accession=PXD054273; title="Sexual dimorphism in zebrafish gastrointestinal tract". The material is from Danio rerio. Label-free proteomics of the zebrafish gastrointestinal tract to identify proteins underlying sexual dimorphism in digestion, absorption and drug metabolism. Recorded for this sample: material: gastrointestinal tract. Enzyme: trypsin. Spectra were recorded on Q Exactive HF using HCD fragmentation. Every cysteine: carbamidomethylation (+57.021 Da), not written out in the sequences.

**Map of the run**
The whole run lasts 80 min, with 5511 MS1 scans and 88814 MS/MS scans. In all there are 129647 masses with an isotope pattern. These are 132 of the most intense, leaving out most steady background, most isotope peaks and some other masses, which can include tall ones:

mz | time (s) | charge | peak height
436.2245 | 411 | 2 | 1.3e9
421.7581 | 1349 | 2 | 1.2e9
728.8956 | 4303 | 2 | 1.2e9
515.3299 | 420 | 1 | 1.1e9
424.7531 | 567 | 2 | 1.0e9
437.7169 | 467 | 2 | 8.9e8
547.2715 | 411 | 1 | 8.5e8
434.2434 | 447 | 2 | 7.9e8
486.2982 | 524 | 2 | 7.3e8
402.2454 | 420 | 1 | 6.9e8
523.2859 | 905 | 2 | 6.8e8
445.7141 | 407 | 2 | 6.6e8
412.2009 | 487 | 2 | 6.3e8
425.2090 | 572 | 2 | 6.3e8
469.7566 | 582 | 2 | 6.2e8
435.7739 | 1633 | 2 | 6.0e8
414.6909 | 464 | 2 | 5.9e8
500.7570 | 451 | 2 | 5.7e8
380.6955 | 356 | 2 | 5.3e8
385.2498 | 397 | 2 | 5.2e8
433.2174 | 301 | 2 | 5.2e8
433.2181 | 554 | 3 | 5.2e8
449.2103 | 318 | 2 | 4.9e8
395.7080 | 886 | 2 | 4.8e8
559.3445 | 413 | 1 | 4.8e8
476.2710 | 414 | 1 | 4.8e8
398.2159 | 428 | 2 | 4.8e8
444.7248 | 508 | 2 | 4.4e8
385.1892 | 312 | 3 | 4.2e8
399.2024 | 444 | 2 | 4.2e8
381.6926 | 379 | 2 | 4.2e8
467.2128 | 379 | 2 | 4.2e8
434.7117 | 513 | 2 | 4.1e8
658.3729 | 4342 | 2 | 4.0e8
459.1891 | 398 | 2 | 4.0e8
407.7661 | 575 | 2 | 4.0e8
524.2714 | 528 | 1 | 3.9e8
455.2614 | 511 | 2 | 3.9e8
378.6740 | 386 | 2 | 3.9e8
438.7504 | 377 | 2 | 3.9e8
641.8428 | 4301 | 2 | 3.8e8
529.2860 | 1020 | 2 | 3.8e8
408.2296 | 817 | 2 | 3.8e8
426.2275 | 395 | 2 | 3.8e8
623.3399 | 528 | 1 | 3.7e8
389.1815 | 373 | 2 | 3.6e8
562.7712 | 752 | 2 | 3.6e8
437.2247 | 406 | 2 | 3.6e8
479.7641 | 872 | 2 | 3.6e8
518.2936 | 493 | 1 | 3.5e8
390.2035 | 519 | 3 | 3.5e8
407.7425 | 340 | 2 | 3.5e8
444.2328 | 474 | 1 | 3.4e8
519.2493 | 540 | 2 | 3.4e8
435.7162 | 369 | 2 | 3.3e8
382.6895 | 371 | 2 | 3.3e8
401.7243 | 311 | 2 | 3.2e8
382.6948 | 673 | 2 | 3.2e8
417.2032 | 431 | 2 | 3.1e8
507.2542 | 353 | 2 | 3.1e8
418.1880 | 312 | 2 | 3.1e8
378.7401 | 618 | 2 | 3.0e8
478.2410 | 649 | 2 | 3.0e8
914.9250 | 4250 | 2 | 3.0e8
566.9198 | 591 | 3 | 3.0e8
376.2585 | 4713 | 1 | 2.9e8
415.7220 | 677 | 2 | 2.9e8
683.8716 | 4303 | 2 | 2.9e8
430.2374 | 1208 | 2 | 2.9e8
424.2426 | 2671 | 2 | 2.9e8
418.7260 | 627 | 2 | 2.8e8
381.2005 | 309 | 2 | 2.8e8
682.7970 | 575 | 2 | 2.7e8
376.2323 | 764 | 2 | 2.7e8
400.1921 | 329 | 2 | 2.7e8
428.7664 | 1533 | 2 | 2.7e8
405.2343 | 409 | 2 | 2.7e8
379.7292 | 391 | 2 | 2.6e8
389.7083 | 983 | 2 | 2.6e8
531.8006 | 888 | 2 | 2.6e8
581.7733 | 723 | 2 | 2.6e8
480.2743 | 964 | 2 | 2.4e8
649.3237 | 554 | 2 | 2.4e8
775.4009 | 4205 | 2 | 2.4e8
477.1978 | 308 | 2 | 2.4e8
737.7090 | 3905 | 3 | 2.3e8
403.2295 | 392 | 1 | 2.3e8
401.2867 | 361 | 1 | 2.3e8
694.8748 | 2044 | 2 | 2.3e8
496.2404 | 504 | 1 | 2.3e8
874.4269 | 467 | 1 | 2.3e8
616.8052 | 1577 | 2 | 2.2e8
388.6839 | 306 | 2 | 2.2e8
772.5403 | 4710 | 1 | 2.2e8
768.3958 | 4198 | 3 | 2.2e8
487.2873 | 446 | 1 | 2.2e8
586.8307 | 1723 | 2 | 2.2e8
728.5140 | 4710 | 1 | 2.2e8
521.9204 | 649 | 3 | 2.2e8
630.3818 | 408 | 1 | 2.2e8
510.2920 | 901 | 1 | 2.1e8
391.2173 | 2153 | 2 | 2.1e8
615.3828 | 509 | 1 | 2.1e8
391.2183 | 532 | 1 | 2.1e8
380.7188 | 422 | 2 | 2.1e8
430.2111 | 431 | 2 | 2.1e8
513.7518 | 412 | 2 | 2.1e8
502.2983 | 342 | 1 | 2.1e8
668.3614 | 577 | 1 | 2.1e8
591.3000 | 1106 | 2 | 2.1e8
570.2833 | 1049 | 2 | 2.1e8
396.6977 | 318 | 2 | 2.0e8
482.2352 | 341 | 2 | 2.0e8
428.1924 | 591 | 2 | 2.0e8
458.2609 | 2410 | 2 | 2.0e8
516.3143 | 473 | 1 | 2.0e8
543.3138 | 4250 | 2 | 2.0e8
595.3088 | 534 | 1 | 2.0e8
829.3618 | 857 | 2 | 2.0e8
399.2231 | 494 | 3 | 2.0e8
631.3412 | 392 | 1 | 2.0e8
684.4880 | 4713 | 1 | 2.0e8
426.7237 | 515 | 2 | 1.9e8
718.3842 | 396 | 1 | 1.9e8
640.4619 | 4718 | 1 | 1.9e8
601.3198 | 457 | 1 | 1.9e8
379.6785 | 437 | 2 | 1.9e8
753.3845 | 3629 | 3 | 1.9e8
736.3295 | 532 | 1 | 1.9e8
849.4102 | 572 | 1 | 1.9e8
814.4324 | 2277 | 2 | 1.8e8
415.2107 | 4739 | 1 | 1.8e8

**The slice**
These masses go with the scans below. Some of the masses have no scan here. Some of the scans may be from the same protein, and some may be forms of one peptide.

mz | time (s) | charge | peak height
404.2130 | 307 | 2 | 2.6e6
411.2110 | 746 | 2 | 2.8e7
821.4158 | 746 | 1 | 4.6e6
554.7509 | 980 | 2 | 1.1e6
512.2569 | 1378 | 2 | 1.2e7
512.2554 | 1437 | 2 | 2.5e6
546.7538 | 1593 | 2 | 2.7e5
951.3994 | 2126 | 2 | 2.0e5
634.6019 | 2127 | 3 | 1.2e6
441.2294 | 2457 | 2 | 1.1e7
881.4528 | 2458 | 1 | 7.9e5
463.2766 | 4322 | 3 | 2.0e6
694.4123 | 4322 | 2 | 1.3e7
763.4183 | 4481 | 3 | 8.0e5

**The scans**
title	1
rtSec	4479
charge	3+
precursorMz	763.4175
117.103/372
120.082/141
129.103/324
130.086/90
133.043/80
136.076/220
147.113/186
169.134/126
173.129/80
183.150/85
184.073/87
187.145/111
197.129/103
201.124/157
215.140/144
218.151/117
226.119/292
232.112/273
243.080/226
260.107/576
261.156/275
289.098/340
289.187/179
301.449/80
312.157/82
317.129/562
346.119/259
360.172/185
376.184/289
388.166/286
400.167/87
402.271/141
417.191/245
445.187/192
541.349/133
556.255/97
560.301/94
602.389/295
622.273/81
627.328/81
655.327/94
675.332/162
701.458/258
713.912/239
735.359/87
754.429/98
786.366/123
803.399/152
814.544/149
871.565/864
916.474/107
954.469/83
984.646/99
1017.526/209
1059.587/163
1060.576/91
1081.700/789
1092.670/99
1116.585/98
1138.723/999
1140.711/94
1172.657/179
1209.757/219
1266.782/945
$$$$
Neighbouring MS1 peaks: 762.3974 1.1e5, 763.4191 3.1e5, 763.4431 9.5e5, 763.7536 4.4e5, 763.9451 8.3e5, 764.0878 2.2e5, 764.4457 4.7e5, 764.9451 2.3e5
Peptide call: ISYEELKPVIVTIQDAIN[Deamidated]NK
Probability correct: 90%
Other candidates: ISYEELKPVIVTIQDAINN[Deamidated]K 5%
Protein: Xanthine dehydrogenase/oxidase (xdh, E7F022)
Labelled peaks (best match): 129.103 [y1-H2O], 130.086 [y1-NH3], 136.076 [immonium Y], 147.113 [y1], 173.129 [a2], 201.124 [b2], 261.156 [y2], 376.184 [y3], 560.301 [y5], 622.273 [b5], 675.332 [y6], 735.359 [b6], 786.366 [y7-NH3], 803.399 [y7], 916.474 [y8], 1017.526 [y9], 1116.585 [y10], 1172.657 [b10]

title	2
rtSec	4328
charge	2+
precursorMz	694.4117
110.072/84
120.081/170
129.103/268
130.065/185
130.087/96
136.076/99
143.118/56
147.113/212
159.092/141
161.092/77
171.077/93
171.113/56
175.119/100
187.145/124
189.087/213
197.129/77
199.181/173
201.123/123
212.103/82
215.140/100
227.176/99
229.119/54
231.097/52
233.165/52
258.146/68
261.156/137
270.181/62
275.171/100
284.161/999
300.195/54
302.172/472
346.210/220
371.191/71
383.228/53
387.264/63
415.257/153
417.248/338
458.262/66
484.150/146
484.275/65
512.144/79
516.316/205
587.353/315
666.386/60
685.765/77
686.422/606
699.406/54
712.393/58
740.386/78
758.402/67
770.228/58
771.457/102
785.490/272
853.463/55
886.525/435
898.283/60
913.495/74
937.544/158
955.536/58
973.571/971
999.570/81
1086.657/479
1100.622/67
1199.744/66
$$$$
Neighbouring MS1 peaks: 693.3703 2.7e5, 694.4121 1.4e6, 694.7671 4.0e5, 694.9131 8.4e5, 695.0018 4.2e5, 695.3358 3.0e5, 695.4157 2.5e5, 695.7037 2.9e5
Peptide call: STILSTVVAVAAQK
Probability correct: 99%
Protein: Xanthine dehydrogenase/oxidase (xdh, E7F022)
Labelled peaks: 129.103 [y1-H2O], 130.087 [y1-NH3], 143.118 [int VA-CO], 147.113 [y1], 161.092 [a2], 171.077 [b2-H2O], 171.113 [int VA], 187.145 [int TI-CO], 189.087 [b2], 197.129 [int TI-H2O], 199.181 [int IL-CO], 201.123 [int LS], 215.140 [int TI], 227.176 [int IL], 258.146 [y2-NH3], 270.181 [int VVA], 275.171 [y2], 284.161 [b3-H2O], 300.195 [int TVV], 302.172 [b3], 346.210 [y3], 387.264 [a4], 415.257 [b4], 417.248 [y4], 484.275 [b5-H2O], 516.316 [y5], 587.353 [y6], 686.422 [y7], 785.490 [y8], 973.571 [y10], 1086.657 [y11], 1199.744 [y12]

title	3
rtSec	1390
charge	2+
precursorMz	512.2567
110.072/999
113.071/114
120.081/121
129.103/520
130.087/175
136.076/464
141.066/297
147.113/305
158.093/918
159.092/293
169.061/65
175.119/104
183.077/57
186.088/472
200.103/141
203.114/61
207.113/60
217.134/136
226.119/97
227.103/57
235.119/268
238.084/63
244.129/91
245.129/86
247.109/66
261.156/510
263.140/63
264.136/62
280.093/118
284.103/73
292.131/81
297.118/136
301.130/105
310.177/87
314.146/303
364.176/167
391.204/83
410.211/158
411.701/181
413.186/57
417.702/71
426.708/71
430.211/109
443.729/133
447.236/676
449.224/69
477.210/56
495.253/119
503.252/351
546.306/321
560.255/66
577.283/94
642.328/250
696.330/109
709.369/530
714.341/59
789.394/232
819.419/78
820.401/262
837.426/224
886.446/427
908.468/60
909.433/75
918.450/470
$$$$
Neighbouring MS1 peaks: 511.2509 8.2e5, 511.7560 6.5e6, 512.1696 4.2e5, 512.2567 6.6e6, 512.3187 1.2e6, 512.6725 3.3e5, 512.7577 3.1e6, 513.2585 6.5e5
Peptide call: HPFFGQYK
Probability correct: 98%
Protein: Xanthine dehydrogenase/oxidase (xdh, E7F022)
Labelled peaks: 110.072 [immonium H], 120.081 [immonium F], 129.103 [y1-H2O], 130.087 [y1-NH3], 136.076 [immonium Y], 147.113 [y1], 235.119 [b2], 310.177 [y2], 364.176 [b3-H2O], 443.729 [y7++], 495.253 [y4], 503.252 [precursor-H2O++], 642.328 [y5], 696.330 [b6-H2O], 714.341 [b6], 789.394 [y6], 886.446 [y7]
Likely also present: NAQYVWNK [z=2] - 186.088 [b2], 261.156 [y2], 314.146 [b3], 447.236 [y3], 477.210 [b4], 546.306 [y4], 709.369 [y5], 837.426 [y6], 908.468 [y7]

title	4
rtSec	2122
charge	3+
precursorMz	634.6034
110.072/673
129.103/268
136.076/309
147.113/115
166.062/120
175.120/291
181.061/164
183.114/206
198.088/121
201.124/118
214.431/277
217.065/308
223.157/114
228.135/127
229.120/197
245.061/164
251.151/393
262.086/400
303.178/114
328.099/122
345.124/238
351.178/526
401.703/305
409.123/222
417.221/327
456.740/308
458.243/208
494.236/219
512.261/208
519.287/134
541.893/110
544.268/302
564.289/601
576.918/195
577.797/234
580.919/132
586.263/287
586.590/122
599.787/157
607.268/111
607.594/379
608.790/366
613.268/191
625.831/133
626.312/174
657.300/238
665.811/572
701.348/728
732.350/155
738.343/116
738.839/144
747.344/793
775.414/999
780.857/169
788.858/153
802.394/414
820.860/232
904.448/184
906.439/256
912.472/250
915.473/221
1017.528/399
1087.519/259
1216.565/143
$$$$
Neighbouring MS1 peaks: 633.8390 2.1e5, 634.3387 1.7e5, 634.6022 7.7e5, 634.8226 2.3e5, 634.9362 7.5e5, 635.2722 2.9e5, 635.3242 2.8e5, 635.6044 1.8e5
Peptide call: M[Oxidation]NM[Oxidation]YNEGDLTHFNQR
Probability correct: 99%
Protein: Xanthine dehydrogenase/oxidase (xdh, E7F022)
Labelled peaks: 110.072 [immonium H], 136.076 [immonium Y], 175.120 [y1], 198.088 [b2-CH4SO], 201.124 [int DL-CO], 229.120 [int DL], 245.061 [b2-NH3], 262.086 [b2], 303.178 [y2], 345.124 [b3-CH4SO], 351.178 [y5++], 401.703 [y6++], 409.123 [b3], 417.221 [y3], 458.243 [y7++], 544.268 [y9++], 564.289 [y4], 599.787 [y10-H2O++], 608.790 [y10++], 613.268 [precursor-CH4SO+++], 657.300 [y11-NH3++], 665.811 [y11++], 701.348 [y5], 738.343 [y12-H2O++], 738.839 [y12-H2O++ isotope], 747.344 [y12++], 788.858 [y13-CH4SO++], 802.394 [y6], 820.860 [y13++], 915.473 [y7], 1087.519 [y9], 1216.565 [y10]

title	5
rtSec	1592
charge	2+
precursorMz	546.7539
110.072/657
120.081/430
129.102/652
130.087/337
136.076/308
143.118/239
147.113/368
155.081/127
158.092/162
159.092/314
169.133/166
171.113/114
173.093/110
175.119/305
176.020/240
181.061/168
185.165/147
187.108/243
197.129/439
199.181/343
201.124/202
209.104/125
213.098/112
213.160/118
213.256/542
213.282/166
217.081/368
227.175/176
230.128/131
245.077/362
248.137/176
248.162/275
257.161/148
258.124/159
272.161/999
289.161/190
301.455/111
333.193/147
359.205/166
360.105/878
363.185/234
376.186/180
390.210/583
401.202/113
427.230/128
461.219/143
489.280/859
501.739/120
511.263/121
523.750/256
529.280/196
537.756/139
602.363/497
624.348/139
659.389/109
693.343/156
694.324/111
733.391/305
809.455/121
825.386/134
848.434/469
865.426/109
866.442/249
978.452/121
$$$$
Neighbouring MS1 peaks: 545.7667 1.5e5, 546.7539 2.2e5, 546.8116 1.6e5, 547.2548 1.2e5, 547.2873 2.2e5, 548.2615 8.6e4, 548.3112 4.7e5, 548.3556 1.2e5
Peptide call: DEDMLVTGGR
Probability correct: 99%
Protein: Xanthine dehydrogenase/oxidase (xdh, E7F022)
Labelled peaks: 158.092 [y1-NH3], 175.119 [y1], 217.081 [a2], 245.077 [b2], 289.161 [y3], 360.105 [b3], 390.210 [y4], 489.280 [y5], 602.363 [y6], 848.434 [y8]

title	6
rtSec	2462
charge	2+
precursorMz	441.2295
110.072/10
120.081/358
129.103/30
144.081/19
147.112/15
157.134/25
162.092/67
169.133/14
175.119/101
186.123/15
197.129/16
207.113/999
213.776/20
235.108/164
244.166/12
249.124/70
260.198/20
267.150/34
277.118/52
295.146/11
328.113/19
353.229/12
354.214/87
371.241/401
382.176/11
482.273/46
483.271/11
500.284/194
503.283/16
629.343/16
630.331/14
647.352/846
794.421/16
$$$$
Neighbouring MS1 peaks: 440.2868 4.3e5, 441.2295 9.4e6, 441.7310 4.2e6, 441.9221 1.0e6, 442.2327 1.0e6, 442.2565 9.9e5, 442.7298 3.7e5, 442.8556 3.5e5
Peptide call: SFFEPVR
Probability correct: 99%
Protein: Xanthine dehydrogenase/oxidase (xdh, E7F022)
Labelled peaks: 120.081 [immonium F], 169.133 [int PV-CO], 175.119 [y1], 197.129 [int PV], 207.113 [a2], 235.108 [b2], 249.124 [int FE-CO], 267.150 [int FF-CO], 277.118 [int FE], 295.146 [int FF], 353.229 [y3-H2O], 354.214 [y3-NH3], 371.241 [y3], 382.176 [b3], 482.273 [y4-H2O], 500.284 [y4], 629.343 [y5-H2O], 630.331 [y5-NH3], 647.352 [y5], 794.421 [y6]

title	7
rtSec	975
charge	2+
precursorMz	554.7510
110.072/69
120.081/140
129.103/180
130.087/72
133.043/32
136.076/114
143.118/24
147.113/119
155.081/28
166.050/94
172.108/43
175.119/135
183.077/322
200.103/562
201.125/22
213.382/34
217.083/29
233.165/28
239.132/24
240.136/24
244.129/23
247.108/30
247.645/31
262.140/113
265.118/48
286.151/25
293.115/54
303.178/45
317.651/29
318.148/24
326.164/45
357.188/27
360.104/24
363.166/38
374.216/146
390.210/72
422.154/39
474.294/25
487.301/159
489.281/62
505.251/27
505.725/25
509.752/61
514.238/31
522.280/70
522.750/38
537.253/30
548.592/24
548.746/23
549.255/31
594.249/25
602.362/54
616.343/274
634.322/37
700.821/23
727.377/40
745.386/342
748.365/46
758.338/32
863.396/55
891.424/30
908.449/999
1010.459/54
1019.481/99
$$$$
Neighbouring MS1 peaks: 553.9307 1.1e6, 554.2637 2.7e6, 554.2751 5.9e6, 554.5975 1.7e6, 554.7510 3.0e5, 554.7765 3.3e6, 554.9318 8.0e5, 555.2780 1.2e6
Relative to scan 5, the neutral mass is about 15.99 Da heavier. Shared peaks include that scan's b3, y1, y4, y5 and y6.
Peptide call: DEDM[Oxidation]LVTGGR
Probability correct: 90%
Protein: Xanthine dehydrogenase/oxidase (xdh, E7F022)
Labelled peaks: 175.119 [y1], 217.083 [a2], 360.104 [b3], 390.210 [y4], 489.281 [y5], 522.750 [precursor-CH4SO++], 602.362 [y6]
Likely also present: KQQHEFDNCVLDK [z=3] - 147.113 [y1], 262.140 [y2], 474.294 [y4], 522.280 [b4], 634.322 [y5], 748.365 [y6], 863.396 [y7], 1010.459 [y8]

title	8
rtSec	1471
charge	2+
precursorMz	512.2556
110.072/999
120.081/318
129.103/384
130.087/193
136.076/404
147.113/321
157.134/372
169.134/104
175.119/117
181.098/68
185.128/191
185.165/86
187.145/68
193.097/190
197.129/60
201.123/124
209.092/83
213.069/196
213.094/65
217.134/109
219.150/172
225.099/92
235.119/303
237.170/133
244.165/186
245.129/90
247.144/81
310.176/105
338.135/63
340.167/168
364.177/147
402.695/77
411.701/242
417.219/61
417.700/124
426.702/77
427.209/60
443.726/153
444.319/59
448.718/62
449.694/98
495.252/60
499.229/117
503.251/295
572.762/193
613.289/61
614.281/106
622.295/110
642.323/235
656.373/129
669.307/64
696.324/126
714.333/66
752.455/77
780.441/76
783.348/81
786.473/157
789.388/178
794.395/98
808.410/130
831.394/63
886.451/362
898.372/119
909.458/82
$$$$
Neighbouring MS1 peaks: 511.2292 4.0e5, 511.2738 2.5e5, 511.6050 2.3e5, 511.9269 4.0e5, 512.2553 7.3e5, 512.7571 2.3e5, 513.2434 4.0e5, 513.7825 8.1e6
Same precursor as scan 3. Shared peaks include scan 3's b6, y1, y2, y4, y5, y6, y7 and y7++.
Peptide call: HPFFGQYK
Probability correct: 99%
Protein: Xanthine dehydrogenase/oxidase (xdh, E7F022)
Labelled peaks: 110.072 [immonium H], 120.081 [immonium F], 129.103 [y1-H2O], 130.087 [y1-NH3], 136.076 [immonium Y], 147.113 [y1], 217.134 [int PF-CO], 235.119 [b2], 245.129 [int PF], 310.176 [y2], 364.177 [b3-H2O], 443.726 [y7++], 495.252 [y4], 503.251 [precursor-H2O++], 642.323 [y5], 696.324 [b6-H2O], 714.333 [b6], 789.388 [y6], 886.451 [y7]

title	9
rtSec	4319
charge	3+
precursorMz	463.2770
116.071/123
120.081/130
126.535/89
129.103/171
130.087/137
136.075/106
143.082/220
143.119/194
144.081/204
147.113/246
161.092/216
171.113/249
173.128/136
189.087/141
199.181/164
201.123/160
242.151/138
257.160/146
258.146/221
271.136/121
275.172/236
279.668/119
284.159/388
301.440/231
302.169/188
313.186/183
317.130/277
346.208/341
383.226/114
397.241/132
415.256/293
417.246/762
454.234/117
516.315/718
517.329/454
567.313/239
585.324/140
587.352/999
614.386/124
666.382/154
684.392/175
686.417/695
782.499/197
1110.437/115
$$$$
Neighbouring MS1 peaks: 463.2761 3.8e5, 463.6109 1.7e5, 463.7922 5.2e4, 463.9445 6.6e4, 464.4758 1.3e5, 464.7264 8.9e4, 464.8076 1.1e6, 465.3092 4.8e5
The same neutral mass as scan 2, at another charge and at about the same time. Recurring here: scan 2's b4, y1, y2, y3, y4, y5, y6 and y7.
Peptide call: STILSTVVAVAAQK
Probability correct: 99%
Protein: Xanthine dehydrogenase/oxidase (xdh, E7F022)
Labelled peaks: 129.103 [y1-H2O], 130.087 [y1-NH3], 143.082 [int AA], 143.119 [int VA-CO], 147.113 [y1], 161.092 [a2], 171.113 [int VA], 173.128 [int LS-CO], 189.087 [b2], 201.123 [int LS], 242.151 [int AVA], 257.160 [y2-H2O], 258.146 [y2-NH3], 275.172 [y2], 284.159 [b3-H2O], 302.169 [b3], 313.186 [int AVAA], 346.208 [y3], 397.241 [b4-H2O], 415.256 [b4], 417.246 [y4], 516.315 [y5], 585.324 [b6-H2O], 587.352 [y6], 684.392 [b7-H2O], 686.417 [y7]

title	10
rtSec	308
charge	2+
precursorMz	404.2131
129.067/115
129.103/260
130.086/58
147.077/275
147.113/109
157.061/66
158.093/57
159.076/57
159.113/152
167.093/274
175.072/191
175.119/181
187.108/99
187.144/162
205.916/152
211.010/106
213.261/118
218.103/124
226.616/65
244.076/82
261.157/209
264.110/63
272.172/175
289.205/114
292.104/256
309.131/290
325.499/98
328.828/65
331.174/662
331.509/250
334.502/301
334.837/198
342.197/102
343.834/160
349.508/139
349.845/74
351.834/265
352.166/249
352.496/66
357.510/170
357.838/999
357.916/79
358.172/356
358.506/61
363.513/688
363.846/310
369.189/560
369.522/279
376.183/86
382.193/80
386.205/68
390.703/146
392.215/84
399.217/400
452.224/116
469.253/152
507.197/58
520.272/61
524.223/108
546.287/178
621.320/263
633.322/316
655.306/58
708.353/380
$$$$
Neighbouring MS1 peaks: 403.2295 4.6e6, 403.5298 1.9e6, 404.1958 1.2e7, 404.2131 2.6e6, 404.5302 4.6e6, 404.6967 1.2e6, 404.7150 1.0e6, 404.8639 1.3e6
Peptide call: VSTQSASK
Probability correct: 90%
Protein: Xanthine dehydrogenase/oxidase (xdh, E7F022)
Labelled peaks: 129.103 [y1-H2O], 130.086 [y1-NH3], 147.113 [y1], 159.113 [a2], 187.108 [b2], 392.215 [y4], 520.272 [y5], 621.320 [y6], 708.353 [y7]

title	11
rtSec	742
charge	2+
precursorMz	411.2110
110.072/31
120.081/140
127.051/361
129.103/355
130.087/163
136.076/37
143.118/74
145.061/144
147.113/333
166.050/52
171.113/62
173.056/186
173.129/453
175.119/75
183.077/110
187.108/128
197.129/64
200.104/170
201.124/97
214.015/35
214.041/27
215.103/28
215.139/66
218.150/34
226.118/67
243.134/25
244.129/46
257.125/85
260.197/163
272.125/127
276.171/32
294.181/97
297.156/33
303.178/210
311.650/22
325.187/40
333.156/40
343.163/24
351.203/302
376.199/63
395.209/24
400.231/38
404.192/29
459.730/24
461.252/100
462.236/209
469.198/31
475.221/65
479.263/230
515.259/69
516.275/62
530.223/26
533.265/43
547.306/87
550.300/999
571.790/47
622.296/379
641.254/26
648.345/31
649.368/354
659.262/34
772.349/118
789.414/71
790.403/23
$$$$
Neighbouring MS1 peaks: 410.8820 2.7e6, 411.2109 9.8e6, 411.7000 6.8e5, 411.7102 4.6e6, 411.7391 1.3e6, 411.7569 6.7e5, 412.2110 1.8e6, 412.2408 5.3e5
Peptide call: GDVAQGFK
Probability correct: 99%
Protein: Xanthine dehydrogenase/oxidase (xdh, E7F022)
Labelled peaks: 120.081 [immonium F], 129.103 [y1-H2O], 130.087 [y1-NH3], 143.118 [int VA-CO], 145.061 [a2], 147.113 [y1], 171.113 [int VA], 173.056 [b2], 187.108 [int DV-CO], 200.104 [int AQ], 215.103 [int DV], 244.129 [a3], 257.125 [int AQG], 272.125 [b3], 276.171 [y2-H2O], 294.181 [y2], 325.187 [y6++], 333.156 [int QGF], 343.163 [b4], 351.203 [y3], 404.192 [int AQGF], 461.252 [y4-H2O], 462.236 [y4-NH3], 479.263 [y4], 550.300 [y5], 649.368 [y6]

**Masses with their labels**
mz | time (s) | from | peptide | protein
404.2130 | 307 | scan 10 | VSTQSASK | xdh
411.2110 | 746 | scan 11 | GDVAQGFK | xdh
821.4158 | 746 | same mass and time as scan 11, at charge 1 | GDVAQGFK | xdh
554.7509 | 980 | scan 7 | DEDM[Oxidation]LVTGGR | xdh
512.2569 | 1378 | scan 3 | HPFFGQYK | xdh
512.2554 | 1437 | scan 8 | HPFFGQYK | xdh
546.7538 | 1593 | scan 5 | DEDMLVTGGR | xdh
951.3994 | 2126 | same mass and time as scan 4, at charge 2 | M[Oxidation]NM[Oxidation]YNEGDLTHFNQR | xdh
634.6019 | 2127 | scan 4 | M[Oxidation]NM[Oxidation]YNEGDLTHFNQR | xdh
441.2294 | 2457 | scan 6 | SFFEPVR | xdh
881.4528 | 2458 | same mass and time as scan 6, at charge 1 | SFFEPVR | xdh
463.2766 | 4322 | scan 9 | STILSTVVAVAAQK | xdh
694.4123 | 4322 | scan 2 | STILSTVVAVAAQK | xdh
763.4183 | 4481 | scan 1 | ISYEELKPVIVTIQDAIN[Deamidated]NK (site uncertain) | xdh

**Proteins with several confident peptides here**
- Scans 1, 2, 3, 4, 5, 6, 7, 8, 9, 10 and 11: 8 peptides of Xanthine dehydrogenase/oxidase (xdh, E7F022). These scans cover residues 708-734, 739-746, 786-793, 827-840, 852-869 and 966-980 of its 1351 residues.